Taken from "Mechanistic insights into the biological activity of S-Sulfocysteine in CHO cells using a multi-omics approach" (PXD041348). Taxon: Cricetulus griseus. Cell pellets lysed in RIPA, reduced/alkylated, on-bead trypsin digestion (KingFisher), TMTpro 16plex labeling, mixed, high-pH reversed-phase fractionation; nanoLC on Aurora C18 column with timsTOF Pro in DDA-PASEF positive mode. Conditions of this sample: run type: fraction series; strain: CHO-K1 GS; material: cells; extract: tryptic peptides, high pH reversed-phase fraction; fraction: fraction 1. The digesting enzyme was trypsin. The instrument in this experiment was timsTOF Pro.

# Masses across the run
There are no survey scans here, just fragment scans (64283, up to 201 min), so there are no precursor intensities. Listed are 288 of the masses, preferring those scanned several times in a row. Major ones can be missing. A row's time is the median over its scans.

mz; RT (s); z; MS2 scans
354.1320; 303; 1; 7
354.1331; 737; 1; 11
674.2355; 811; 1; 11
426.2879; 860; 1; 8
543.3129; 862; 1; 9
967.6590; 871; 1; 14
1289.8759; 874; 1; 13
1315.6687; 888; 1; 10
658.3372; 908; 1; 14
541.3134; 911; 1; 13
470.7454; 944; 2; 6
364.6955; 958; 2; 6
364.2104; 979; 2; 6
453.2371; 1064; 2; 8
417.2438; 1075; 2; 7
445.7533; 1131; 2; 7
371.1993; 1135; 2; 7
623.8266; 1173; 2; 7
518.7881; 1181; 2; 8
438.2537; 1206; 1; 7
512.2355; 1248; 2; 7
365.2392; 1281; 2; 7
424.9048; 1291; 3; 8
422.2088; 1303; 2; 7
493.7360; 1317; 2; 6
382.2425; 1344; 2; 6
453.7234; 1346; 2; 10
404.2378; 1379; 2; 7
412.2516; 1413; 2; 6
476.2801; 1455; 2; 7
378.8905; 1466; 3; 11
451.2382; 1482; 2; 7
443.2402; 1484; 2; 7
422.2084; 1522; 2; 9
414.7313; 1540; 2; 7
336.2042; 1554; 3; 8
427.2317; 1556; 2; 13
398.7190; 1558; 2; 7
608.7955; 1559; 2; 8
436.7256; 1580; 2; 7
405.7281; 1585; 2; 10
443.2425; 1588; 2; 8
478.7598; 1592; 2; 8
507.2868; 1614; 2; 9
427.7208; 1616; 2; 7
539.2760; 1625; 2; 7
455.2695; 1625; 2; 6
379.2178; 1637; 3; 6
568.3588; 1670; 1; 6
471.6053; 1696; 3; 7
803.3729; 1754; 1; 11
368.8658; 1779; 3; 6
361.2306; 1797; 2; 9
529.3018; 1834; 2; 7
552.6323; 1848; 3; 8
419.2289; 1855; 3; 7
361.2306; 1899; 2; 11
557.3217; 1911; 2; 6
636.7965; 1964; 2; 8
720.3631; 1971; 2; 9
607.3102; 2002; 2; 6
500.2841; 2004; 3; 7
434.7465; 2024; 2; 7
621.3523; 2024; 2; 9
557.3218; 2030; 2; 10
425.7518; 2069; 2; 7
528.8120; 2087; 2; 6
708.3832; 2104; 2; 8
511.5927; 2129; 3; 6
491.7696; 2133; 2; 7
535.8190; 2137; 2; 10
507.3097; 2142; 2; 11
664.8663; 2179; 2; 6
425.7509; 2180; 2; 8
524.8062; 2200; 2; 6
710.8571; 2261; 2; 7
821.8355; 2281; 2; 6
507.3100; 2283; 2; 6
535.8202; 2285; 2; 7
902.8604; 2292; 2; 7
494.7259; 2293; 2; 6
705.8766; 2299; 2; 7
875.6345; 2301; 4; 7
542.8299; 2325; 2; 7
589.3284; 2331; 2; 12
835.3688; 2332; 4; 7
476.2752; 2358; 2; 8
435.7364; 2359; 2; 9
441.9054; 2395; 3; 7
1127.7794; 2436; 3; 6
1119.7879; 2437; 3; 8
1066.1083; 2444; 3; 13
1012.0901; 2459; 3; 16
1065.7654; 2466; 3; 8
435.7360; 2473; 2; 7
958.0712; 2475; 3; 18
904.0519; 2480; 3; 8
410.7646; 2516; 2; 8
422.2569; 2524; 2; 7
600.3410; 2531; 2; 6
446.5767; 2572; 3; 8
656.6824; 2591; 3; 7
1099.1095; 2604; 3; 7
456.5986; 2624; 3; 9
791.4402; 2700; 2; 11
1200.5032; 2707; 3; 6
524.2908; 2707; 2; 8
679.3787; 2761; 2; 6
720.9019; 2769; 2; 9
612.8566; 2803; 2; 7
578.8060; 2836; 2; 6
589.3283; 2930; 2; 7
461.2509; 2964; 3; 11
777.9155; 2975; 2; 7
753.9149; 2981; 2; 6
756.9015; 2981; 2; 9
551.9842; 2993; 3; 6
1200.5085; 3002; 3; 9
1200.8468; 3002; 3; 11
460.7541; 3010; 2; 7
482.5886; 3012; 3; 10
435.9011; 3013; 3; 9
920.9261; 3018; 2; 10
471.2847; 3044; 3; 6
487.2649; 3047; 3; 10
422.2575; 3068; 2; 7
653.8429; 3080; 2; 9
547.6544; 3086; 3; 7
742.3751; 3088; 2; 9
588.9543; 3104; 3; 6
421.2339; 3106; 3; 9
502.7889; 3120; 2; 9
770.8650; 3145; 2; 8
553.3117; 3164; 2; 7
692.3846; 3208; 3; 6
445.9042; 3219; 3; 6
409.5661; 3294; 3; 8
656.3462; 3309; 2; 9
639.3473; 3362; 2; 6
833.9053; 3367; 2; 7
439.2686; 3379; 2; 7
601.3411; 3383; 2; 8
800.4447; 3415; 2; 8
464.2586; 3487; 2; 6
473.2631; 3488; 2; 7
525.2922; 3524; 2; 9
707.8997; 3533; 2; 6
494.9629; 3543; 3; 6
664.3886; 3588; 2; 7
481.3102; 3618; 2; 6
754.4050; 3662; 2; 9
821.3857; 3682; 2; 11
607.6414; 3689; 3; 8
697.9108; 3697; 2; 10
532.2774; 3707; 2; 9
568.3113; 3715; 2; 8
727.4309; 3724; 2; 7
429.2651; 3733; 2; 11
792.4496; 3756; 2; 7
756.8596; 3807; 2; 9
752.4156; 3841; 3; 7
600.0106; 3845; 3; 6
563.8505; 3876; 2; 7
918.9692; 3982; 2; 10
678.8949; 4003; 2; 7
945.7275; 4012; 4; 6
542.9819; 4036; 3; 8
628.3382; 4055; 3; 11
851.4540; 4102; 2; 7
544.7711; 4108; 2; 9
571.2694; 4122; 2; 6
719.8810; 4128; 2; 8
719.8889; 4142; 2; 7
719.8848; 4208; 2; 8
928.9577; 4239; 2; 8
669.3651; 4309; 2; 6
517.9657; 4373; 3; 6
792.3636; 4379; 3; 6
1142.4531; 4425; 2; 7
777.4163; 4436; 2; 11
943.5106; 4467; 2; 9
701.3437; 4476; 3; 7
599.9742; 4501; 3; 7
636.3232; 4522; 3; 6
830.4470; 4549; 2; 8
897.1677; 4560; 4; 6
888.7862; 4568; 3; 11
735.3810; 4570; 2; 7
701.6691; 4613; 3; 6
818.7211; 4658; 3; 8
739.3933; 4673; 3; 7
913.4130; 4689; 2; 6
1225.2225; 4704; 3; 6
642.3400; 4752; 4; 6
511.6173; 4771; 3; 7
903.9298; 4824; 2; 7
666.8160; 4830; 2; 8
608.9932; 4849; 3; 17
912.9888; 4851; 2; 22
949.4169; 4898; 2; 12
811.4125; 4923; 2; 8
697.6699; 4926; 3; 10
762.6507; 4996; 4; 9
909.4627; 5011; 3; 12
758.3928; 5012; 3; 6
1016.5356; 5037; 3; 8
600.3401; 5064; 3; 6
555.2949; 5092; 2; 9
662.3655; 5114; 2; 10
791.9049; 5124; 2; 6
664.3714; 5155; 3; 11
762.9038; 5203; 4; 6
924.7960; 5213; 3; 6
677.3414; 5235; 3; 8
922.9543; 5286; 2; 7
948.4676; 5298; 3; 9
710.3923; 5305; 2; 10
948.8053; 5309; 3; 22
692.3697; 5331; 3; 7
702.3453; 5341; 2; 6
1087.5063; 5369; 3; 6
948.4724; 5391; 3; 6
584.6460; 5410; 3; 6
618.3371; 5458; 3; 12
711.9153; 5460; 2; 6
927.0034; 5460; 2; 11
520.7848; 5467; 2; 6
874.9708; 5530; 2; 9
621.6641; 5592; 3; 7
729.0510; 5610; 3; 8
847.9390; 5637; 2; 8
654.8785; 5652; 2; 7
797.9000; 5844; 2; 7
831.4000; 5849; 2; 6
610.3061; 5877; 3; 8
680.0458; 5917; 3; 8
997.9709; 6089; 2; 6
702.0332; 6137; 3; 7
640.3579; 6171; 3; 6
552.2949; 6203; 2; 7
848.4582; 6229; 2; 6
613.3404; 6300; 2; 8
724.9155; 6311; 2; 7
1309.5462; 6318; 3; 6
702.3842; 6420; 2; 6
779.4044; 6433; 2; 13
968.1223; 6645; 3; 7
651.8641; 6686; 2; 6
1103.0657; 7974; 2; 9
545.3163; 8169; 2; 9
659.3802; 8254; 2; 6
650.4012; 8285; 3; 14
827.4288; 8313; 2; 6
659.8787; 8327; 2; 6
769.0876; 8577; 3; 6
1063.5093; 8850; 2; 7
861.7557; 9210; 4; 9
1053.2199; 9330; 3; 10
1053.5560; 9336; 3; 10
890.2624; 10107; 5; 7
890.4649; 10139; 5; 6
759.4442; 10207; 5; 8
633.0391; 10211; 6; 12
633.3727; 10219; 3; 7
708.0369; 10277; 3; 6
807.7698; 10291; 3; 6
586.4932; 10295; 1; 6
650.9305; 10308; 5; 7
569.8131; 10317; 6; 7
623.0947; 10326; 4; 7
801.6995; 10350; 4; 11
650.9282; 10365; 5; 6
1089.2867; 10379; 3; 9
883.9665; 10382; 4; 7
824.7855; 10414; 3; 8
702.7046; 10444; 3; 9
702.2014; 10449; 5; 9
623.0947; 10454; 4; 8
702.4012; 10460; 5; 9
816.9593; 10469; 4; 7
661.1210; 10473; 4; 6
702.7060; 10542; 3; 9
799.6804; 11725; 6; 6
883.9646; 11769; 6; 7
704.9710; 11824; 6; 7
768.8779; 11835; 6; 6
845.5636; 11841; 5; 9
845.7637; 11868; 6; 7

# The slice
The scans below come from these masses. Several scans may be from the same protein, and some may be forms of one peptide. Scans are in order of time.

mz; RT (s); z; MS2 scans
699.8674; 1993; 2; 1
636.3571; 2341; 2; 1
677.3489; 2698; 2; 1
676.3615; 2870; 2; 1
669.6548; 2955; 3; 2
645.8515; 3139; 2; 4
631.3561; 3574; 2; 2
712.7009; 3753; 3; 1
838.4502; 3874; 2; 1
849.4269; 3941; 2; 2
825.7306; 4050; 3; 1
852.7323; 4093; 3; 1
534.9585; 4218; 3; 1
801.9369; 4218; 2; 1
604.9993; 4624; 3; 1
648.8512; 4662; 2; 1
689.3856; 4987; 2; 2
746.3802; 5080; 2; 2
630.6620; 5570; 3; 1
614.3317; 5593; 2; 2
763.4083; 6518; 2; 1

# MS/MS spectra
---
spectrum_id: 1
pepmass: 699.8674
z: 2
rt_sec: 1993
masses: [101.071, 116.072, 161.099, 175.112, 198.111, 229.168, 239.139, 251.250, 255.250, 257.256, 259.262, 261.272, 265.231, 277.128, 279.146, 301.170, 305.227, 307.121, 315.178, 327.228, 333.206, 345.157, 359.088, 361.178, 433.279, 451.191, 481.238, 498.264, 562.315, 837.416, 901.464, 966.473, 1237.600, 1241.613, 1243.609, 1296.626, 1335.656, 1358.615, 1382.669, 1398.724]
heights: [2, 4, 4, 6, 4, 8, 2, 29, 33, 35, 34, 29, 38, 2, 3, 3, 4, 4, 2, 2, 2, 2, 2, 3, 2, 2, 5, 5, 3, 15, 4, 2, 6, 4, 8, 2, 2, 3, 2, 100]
Sequence: (+304.21)-QEPQNPPER (prob. 90%)
Protein: AT hook containing transcription factor 1 (Ahctf1, A0A8C2MCJ9)
Fragment matches: imm Q (101.071), b1 (433.279), y4-NH3 (481.238), y4 (498.264), b2 (562.315), y7 (837.416), b5 (901.464), y8 (966.473), precursor (1398.724)

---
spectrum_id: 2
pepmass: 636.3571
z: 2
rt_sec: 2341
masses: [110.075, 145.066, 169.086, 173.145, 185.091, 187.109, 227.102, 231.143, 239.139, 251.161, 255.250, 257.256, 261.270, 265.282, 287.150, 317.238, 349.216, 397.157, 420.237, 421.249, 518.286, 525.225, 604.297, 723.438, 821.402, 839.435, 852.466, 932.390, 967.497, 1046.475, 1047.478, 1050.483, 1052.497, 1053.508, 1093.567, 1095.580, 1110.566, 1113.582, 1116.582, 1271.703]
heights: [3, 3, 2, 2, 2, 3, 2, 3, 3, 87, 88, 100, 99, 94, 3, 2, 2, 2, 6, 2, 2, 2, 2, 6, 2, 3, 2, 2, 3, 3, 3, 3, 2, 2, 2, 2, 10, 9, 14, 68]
Sequence: (+304.21)-DEGGTGK(+304.21) (prob. 90%)
Protein: AT hook containing transcription factor 1 (Ahctf1, A0A8C2MCJ9)
Fragment matches: b1 (420.237), y5 (723.438), b6 (821.402), y6 (852.466), precursor (1271.703)

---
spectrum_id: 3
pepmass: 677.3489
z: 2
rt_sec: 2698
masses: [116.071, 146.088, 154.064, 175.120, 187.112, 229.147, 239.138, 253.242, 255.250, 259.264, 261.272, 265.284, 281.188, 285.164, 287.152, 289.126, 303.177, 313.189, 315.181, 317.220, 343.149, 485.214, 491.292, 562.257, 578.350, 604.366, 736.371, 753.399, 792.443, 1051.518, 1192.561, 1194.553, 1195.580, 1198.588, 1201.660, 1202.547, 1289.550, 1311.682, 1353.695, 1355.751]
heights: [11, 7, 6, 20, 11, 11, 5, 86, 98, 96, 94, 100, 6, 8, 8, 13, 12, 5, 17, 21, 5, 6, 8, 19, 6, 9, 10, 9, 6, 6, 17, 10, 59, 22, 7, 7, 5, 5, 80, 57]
Sequence: (+304.21)-SVSVDSGDQR (prob. 90%)
Protein: B-cell CLL/lymphoma 9-like protein isoform X1 (Bcl9l, A0A9J7FXW9)
Fragment matches: y1 (175.120), y2 (303.177), y5 (562.257), b3 (578.350), b5 (792.443), b8 (1051.518), precursor (1353.695)

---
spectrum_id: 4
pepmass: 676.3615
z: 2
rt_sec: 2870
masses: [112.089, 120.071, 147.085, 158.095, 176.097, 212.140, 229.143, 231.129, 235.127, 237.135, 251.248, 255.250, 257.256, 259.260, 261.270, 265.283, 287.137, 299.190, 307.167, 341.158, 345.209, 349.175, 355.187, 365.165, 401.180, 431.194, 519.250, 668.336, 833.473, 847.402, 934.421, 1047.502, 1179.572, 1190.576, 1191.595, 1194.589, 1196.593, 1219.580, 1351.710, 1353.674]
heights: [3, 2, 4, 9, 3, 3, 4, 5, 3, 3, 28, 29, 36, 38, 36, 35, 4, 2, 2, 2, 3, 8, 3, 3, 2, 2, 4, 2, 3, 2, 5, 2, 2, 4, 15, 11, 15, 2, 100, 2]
Sequence: (+304.21)-LSQAEQESR (prob. 90%)
Protein: Hexamethylene bis-acetamide inducible 2 (Hexim2, G3HLM9)
Fragment matches: y1-NH3 (158.095), y4 (519.250), b5 (833.473), y7 (847.402), y8 (934.421), precursor (1351.710)

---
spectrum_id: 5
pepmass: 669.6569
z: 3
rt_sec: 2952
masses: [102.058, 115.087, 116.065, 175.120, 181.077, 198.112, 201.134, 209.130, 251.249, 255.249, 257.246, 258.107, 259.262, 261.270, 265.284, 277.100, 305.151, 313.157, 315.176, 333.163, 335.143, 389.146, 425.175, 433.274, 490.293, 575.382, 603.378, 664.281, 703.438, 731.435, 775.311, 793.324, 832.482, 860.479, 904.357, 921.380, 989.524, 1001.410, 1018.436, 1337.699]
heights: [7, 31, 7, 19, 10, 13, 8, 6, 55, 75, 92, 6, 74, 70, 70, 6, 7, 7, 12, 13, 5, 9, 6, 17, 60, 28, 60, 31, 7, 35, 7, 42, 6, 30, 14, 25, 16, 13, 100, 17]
Sequence: (+304.21)-QGLQEEPQESQC(+57.02)NR (prob. 99%)
Protein: Retinoic acid receptor responder protein 2 (Rarres2, A0A8C2LYC6)
Fragment matches: y1 (175.120), int QE (258.107), b1 (433.274), b2 (490.293), a3 (575.382), b3 (603.378), y5 (664.281), a4 (703.438), b4 (731.435), y6-H2O (775.311), y6 (793.324), a5 (832.482), b5 (860.479), y7-NH3 (904.357), y7 (921.380), b6 (989.524), y8-NH3 (1001.410), y8 (1018.436)

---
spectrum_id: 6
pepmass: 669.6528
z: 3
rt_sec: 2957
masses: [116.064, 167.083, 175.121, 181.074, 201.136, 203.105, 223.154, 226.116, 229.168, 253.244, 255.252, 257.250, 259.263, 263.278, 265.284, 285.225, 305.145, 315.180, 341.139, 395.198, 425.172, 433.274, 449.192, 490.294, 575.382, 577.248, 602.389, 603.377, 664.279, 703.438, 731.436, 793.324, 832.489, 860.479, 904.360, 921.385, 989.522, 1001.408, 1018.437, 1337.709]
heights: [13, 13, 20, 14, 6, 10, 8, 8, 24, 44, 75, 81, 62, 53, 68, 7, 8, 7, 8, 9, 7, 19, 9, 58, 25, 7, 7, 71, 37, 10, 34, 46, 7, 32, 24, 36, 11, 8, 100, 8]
Same precursor as scan 5 and at about the same time. Recurring here: that scan's b4, b5, b6, y1, y5, y6, y7 and y8.
Sequence: (+304.21)-QGLQEEPQESQC(+57.02)NR (prob. 99%)
Protein: Retinoic acid receptor responder protein 2 (Rarres2, A0A8C2LYC6)
Fragment matches: y1 (175.121), b1 (433.274), y3 (449.192), b2 (490.294), a3 (575.382), y4 (577.248), b3 (603.377), y5 (664.279), a4 (703.438), b4 (731.436), y6 (793.324), a5 (832.489), b5 (860.479), y7-NH3 (904.360), y7 (921.385), b6 (989.522), y8-NH3 (1001.408), y8 (1018.437)

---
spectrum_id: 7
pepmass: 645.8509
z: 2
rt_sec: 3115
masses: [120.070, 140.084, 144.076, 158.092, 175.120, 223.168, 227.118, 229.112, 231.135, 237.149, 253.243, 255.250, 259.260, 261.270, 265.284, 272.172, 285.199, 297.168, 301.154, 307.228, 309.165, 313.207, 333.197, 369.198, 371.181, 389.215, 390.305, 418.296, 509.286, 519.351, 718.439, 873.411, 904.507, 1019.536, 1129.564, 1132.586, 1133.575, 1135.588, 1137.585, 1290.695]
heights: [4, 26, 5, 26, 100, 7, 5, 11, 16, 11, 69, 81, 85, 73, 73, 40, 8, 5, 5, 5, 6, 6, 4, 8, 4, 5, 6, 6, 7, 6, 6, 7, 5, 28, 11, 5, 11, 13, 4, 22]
Sequence: (+304.21)-ITQAGEDPR (prob. 99%)
Protein: Retinoic acid receptor responder protein 2 (Rarres2, A0A8C2LYC6)
Fragment matches: y1-NH3 (158.092), y1 (175.120), y2 (272.172), int TQA (301.154), a1 (390.305), b1 (418.296), b2 (519.351), b4 (718.439), y8 (873.411), b6 (904.507), b7 (1019.536), precursor (1290.695)

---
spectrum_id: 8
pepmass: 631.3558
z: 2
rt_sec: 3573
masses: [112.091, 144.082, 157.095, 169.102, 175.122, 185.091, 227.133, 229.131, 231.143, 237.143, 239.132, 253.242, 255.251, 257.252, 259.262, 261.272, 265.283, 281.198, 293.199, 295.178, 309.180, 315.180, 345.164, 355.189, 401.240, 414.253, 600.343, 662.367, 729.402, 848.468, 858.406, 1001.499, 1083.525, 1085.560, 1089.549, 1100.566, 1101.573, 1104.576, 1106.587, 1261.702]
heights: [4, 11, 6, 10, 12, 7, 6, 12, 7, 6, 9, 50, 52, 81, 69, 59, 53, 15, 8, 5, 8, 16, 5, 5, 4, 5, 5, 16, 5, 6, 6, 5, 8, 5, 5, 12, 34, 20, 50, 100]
Sequence: (+304.21)-VEEVSPAAR (prob. 90%)
Protein: Dehydrogenase/reductase SDR family member 13 (Dhrs13, A0A9J7GD64)
Fragment matches: y1 (175.122), y2-NH3 (229.131), y4 (414.253), y6 (600.343), b3 (662.367), y7 (729.402), b5 (848.468)

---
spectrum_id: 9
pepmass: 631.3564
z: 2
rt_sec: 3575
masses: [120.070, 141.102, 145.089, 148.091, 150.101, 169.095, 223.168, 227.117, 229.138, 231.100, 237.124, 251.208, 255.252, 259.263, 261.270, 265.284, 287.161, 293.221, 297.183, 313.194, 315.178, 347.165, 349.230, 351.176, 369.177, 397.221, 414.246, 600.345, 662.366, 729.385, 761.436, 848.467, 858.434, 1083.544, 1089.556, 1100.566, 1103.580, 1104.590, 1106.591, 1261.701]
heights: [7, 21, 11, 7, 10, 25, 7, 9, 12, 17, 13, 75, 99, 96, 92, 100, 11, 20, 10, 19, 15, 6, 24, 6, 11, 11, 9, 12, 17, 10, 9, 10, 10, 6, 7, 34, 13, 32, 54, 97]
Same precursor as scan 8 and at about the same time. The peaks in common include scan 8's b3, b5, y4, y6 and y7.
Sequence: (+304.21)-VEEVSPAAR (prob. 90%)
Protein: Dehydrogenase/reductase SDR family member 13 (Dhrs13, A0A9J7GD64)
Fragment matches: y4-NH3 (397.221), y4 (414.246), y6 (600.345), b3 (662.366), y7 (729.385), b4 (761.436), b5 (848.467), y8 (858.434), precursor (1261.701)

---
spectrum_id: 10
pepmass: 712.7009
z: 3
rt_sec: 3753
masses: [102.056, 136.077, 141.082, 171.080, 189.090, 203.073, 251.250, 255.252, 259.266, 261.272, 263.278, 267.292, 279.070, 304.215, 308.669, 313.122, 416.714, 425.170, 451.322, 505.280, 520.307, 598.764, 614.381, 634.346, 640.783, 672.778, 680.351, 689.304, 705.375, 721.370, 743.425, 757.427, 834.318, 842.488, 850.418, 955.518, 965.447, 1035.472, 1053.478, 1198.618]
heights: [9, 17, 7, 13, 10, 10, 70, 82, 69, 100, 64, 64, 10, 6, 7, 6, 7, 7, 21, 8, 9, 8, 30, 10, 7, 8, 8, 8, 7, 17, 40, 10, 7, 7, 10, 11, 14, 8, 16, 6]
Sequence: (+304.21)-NTNSEDSQNVEYK(+304.21) (prob. 90%)
Protein: AT hook containing transcription factor 1 (Ahctf1, A0A8C2MCJ9)
Fragment matches: imm E (102.056), imm Y (136.077), y1 (451.322), b2 (520.307), y2 (614.381), b3 (634.346), b4 (721.370), y3 (743.425), y4 (842.488), b5 (850.418), b6 (965.447)

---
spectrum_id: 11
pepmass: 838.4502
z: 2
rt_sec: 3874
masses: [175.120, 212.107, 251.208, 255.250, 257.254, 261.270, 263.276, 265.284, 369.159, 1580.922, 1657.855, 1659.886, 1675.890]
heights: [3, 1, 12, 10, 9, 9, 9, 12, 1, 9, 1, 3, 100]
Sequence: (+304.21)-SVENEQSPNIVR (prob. 60%)
Protein: AT hook containing transcription factor 1 (Ahctf1, A0A8C2MCJ9), if the peptide is right
Fragment matches: y1 (175.120), precursor (1675.890)

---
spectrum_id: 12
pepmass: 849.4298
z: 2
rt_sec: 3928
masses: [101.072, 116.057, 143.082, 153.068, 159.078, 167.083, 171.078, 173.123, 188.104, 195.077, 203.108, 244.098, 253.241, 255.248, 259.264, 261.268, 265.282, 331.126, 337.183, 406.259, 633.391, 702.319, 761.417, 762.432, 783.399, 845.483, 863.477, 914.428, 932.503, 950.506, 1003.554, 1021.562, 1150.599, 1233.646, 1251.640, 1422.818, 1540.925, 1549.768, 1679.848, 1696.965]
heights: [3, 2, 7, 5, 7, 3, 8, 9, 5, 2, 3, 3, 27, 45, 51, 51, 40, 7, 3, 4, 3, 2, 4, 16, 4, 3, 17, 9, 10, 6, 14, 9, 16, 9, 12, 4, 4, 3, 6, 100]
Sequence: (+304.21)-TVQETSAETVNTN (prob. 99%)
Protein: AT hook containing transcription factor 1 (Ahctf1, A0A8C2MCJ9)
Fragment matches: imm Q (101.072), y3-NH3 (331.126), b1 (406.259), b3 (633.391), b4 (762.432), b5-H2O (845.483), b5 (863.477), b6-H2O (932.503), b6 (950.506), b7-H2O (1003.554), b7 (1021.562), b8 (1150.599), b9-H2O (1233.646), b9 (1251.640)

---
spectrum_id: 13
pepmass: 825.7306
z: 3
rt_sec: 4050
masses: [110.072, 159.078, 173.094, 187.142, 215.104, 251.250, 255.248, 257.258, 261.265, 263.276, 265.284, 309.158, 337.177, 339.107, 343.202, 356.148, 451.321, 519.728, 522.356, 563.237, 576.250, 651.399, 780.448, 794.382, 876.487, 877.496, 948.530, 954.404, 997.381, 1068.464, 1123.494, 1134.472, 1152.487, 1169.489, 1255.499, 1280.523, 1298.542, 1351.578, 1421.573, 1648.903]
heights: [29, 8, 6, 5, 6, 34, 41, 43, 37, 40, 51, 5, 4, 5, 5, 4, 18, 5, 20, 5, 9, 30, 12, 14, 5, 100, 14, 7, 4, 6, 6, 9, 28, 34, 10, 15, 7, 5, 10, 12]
Sequence: (+42.01)-ATLNHTNC(+57.02)NTEASAAPEEAK(+304.21) (prob. 99%)
Protein: Hexamethylene bis-acetamide inducible 2 (Hexim2, G3HLM9)
Fragment matches: imm H (110.072), int AS (159.078), b2 (215.104), int PEE (356.148), y1 (451.321), y2 (522.356), b10-H2O^2+ (576.250), y3 (651.399), y4 (780.448), b7 (794.382), y5 (877.496), y6 (948.530), b8 (954.404), b9 (1068.464), b10-NH3 (1152.487), b10 (1169.489), b11-H2O (1280.523), b11 (1298.542), b12-H2O (1351.578)

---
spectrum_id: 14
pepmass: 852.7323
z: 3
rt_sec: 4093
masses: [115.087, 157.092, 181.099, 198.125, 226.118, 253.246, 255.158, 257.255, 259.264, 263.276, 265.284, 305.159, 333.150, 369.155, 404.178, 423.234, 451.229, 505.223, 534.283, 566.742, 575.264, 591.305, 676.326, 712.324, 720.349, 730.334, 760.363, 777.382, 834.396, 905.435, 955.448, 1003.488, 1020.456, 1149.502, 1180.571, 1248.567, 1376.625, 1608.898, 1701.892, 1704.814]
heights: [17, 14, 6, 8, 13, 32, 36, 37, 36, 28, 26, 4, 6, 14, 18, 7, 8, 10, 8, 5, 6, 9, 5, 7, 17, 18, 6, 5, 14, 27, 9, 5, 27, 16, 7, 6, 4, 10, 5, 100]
Sequence: (+304.21)-DGGGENADEVQPQPQPQTPSSN (prob. 99%)
Protein: Serine/threonine-protein phosphatase 2A 56 kDa regulatory subunit (Ppp2r5d, A0A8C2LXC9)
Fragment matches: int QP-CO (198.125), int QP (226.118), y4 (404.178), int QPQP (451.229), y5 (505.223), b3 (534.283), b4 (591.305), y7-H2O (712.324), b5 (720.349), y7 (730.334), b6 (834.396), b7 (905.435), y9 (955.448), b8 (1020.456), b9 (1149.502), y11 (1180.571), b10 (1248.567), b11 (1376.625)

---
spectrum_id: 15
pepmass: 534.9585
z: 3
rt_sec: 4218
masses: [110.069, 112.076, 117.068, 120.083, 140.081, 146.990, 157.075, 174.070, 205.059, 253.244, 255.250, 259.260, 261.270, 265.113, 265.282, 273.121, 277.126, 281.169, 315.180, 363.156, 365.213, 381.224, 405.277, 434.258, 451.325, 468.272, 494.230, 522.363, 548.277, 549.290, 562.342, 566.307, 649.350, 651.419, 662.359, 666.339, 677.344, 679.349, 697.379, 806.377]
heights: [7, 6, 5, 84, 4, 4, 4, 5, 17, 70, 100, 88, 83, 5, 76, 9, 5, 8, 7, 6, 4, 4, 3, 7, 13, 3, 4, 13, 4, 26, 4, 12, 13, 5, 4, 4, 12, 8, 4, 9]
Sequence: (+304.21)-EDQEFQAK(+304.21) (prob. 98%)
Protein: p125 (Xpc, G3GS15)
Fragment matches: imm F (120.083), b1 (434.258), y1 (451.325), y2 (522.363), b2 (549.290), a3 (649.350), b3 (677.344), b4 (806.377)

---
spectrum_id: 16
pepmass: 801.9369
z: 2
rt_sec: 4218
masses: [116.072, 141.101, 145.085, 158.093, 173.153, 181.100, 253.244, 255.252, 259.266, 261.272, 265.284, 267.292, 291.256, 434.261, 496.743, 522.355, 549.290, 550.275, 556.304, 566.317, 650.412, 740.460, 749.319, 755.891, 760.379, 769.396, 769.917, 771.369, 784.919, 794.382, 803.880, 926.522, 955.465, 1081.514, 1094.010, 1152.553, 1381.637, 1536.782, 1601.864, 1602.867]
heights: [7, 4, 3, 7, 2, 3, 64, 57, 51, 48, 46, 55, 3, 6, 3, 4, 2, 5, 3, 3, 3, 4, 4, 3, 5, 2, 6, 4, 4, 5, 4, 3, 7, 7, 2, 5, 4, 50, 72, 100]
Same neutral mass as scan 15, in a different charge state and at about the same time. Recurring here: scan 15's b1, b2 and y2.
Sequence: (+304.21)-EDQEFQAK(+304.21) (prob. 90%)
Protein: p125 (Xpc, G3GS15)
Fragment matches: b1 (434.261), y2 (522.355), b2 (549.290), y3 (650.412), y5 (926.522), b6 (1081.514), b7 (1152.553), precursor (1602.867)

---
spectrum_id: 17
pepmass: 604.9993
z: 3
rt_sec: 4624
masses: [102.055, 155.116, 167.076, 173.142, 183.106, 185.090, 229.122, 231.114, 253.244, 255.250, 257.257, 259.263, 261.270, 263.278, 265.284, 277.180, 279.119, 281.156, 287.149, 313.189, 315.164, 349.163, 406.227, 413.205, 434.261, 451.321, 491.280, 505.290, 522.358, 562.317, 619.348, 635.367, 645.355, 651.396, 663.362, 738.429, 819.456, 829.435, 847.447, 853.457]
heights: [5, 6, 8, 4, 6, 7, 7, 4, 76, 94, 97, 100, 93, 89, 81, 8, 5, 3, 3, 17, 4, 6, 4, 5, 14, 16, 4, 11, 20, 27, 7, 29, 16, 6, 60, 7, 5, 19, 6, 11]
Sequence: (+304.21)-EAGTPSLDSEAK(+304.21) (prob. 99%)
Protein: B-cell CLL/lymphoma 9-like protein isoform X1 (Bcl9l, A0A9J7FXW9)
Fragment matches: imm E (102.055), int PSLD (413.205), b1 (434.261), y1 (451.321), b2 (505.290), y2 (522.358), b3 (562.317), a4 (635.367), b4-H2O (645.355), y3 (651.396), b4 (663.362), y4 (738.429), a6 (819.456), b6-H2O (829.435), b6 (847.447), y5 (853.457)

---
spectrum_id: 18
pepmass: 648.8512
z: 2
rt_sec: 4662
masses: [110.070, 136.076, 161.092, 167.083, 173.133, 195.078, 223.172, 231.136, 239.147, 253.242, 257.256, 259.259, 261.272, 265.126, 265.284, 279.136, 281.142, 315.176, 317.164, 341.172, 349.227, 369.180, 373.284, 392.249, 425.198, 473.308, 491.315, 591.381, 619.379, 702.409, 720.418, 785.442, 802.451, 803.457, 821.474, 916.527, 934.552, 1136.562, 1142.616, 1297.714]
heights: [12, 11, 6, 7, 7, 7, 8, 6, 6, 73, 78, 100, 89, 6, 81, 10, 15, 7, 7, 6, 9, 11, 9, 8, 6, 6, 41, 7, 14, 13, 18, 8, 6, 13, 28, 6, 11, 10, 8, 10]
Sequence: (+304.21)-SVQTTLQTD (prob. 99%)
Protein: Erlin (Erlin2, G3H1G8)
Fragment matches: b1 (392.249), b2-H2O (473.308), b2 (491.315), a3 (591.381), b3 (619.379), b4-H2O (702.409), b4 (720.418), b5-H2O (803.457), b5 (821.474), b6-H2O (916.527), b6 (934.552)

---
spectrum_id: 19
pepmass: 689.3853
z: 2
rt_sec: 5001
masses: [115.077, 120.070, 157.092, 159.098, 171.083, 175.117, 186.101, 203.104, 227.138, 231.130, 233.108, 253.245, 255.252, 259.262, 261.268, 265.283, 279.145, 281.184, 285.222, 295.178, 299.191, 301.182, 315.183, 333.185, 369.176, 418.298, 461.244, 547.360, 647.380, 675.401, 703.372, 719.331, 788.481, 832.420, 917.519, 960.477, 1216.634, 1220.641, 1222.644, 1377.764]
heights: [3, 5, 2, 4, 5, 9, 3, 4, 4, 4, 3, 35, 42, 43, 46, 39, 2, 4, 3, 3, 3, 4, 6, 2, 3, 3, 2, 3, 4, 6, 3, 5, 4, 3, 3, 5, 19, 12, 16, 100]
Sequence: (+304.21)-IQELEQSAR (prob. 90%)
Protein: BCL2/adenovirus E1B interacting protein 1 (Bnip1, G3H9Q4)
Fragment matches: y1 (175.117), y4^2+ (231.130), y3-H2O (315.183), y3 (333.185), b1 (418.298), y4 (461.244), b3 (675.401), y6 (703.372), b4 (788.481), y7 (832.420), b5 (917.519), y8 (960.477), precursor (1377.764)

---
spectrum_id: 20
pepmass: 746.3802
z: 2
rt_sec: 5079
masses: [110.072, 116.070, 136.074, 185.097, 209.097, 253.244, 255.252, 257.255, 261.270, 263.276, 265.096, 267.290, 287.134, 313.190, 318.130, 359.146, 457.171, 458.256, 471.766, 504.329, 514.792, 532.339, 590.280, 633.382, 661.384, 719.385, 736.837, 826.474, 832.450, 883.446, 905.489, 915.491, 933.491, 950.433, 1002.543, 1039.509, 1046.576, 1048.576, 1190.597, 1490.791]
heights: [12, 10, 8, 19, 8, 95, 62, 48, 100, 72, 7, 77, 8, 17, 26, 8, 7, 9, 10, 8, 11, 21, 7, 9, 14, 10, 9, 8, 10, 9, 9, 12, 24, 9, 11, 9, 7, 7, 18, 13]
Sequence: (+304.21)-NLENGTLQPSD (prob. 80%)
Protein: Serine/threonine-protein kinase 24 (Stk24, A0A9J7JAB2), if the peptide is right
Fragment matches: y3 (318.130), b2 (532.339), a3 (633.382), b3 (661.384), b5 (832.450), b6-H2O (915.491), b6 (933.491), b7 (1046.576)

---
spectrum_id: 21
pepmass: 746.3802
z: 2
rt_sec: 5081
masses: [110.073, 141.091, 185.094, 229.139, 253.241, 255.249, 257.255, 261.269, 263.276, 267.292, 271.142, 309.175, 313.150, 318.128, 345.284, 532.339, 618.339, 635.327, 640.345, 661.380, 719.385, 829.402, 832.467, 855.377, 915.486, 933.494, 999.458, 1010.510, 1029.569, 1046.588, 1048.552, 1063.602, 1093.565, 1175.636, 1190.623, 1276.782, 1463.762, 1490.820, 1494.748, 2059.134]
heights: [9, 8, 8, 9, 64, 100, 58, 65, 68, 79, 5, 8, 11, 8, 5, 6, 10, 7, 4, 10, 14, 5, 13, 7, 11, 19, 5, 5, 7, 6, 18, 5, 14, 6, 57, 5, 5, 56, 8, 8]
Sequence: (+304.21)-NLENGTLQPSD (prob. 60%)
Protein: Serine/threonine-protein kinase 24 (Stk24, A0A9J7JAB2), if the peptide is right
Fragment matches: y3 (318.128), b2 (532.339), b3 (661.380), b6-H2O (915.486), b6 (933.494)

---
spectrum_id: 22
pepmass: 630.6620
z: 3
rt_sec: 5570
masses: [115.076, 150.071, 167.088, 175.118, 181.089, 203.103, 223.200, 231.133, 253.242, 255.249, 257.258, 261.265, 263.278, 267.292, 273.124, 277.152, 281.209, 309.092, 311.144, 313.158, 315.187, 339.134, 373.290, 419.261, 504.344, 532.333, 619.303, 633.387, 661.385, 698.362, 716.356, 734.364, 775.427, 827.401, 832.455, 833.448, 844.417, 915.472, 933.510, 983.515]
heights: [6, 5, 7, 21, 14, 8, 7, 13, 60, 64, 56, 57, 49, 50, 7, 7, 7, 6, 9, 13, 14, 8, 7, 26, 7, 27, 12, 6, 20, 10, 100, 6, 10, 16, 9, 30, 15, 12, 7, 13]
Sequence: (+304.21)-NLENGTLQPSDLER (prob. 90%)
Protein: Serine/threonine-protein kinase 24 (Stk24, A0A9J7JAB2)
Fragment matches: y1 (175.118), b1 (419.261), a2 (504.344), b2 (532.333), y5 (619.303), a3 (633.387), b3 (661.385), y6 (716.356), b4 (775.427), y7-NH3 (827.401), b5 (832.455), y7 (844.417), b6-H2O (915.472), b6 (933.510)

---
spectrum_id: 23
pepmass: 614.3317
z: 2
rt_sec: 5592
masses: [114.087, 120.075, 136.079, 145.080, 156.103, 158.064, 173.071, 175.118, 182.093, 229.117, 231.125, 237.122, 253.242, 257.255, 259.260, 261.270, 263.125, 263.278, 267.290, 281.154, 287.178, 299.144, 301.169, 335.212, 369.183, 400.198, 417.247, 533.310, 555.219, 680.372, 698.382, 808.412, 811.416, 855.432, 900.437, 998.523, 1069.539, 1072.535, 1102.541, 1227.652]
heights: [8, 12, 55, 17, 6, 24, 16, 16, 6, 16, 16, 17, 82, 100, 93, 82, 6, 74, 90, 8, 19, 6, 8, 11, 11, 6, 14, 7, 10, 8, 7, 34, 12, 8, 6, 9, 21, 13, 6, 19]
Sequence: (+304.21)-DYLDLER (prob. 90%)
Protein: Hexamethylene bis-acetamide inducible 2 (Hexim2, G3HLM9)
Fragment matches: y1 (175.118), y3 (417.247), y6 (808.412), b4 (811.416), precursor (1227.652)

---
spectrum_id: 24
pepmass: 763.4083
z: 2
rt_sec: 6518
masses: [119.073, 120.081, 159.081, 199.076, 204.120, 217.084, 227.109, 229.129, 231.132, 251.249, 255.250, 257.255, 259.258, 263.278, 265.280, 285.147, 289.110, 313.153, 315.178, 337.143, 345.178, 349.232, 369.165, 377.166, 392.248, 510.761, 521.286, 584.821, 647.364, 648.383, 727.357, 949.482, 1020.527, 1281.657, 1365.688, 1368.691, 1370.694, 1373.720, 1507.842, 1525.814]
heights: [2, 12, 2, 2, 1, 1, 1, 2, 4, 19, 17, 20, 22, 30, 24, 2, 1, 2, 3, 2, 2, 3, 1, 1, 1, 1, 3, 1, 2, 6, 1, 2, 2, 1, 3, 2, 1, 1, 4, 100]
Sequence: (+304.21)-SEIEDAAFLAR (prob. 75%)
Protein: Erlin (Erlin2, G3H1G8), if the peptide is right
Fragment matches: imm F (120.081), y2-NH3 (229.129), b1 (392.248), b2 (521.286), y6 (648.383), b6 (949.482), b7 (1020.527), precursor (1525.814)

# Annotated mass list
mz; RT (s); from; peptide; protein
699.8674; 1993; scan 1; (+304.21)-QEPQNPPER; Ahctf1
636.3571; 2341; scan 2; (+304.21)-DEGGTGK(+304.21); Ahctf1
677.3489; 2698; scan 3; (+304.21)-SVSVDSGDQR; Bcl9l
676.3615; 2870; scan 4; (+304.21)-LSQAEQESR; Hexim2
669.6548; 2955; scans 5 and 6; (+304.21)-QGLQEEPQESQC(+57.02)NR; Rarres2
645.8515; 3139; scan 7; (+304.21)-ITQAGEDPR; Rarres2
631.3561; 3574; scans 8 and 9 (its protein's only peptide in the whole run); (+304.21)-VEEVSPAAR; Dhrs13 (rests on one peptide)
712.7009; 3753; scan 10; (+304.21)-NTNSEDSQNVEYK(+304.21); Ahctf1
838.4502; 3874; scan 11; (+304.21)-SVENEQSPNIVR (uncertain); Ahctf1, if the peptide is right
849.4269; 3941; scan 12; (+304.21)-TVQETSAETVNTN; Ahctf1
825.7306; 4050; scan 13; (+42.01)-ATLNHTNC(+57.02)NTEASAAPEEAK(+304.21); Hexim2
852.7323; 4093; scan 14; (+304.21)-DGGGENADEVQPQPQPQTPSSN; Ppp2r5d
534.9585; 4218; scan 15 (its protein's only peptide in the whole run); (+304.21)-EDQEFQAK(+304.21); Xpc (rests on one peptide)
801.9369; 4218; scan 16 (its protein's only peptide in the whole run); (+304.21)-EDQEFQAK(+304.21); Xpc (rests on one peptide)
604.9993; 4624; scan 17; (+304.21)-EAGTPSLDSEAK(+304.21); Bcl9l
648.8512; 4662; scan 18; (+304.21)-SVQTTLQTD; Erlin2
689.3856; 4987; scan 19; (+304.21)-IQELEQSAR; Bnip1
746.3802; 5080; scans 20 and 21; (+304.21)-NLENGTLQPSD (uncertain); Stk24, if the peptide is right
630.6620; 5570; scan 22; (+304.21)-NLENGTLQPSDLER; Stk24
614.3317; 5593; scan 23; (+304.21)-DYLDLER; Hexim2
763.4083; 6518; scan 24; (+304.21)-SEIEDAAFLAR (uncertain); Erlin2, if the peptide is right

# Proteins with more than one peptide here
- Scans 1, 2, 10 and 12: 4 peptides of AT hook containing transcription factor 1 (Ahctf1, A0A8C2MCJ9). These scans cover residues 743-749, 1714-1726, 1820-1828 and 1893-1905 of its 2241 residues. Scan 11 may belong here too.
- Scans 3 and 17: 2 peptides of B-cell CLL/lymphoma 9-like protein isoform X1 (Bcl9l, A0A9J7FXW9). These scans cover residues 116-137 of its 1497 residues.
- Scans 4, 13 and 23: 3 peptides of Hexamethylene bis-acetamide inducible 2 (Hexim2, G3HLM9). These scans cover residues 2-21, 215-221 and 223-231 of its 313 residues.
- Scans 5, 6 and 7: 2 peptides of Retinoic acid receptor responder protein 2 (Rarres2, A0A8C2LYC6). These scans cover residues 124-146 of its 163 residues.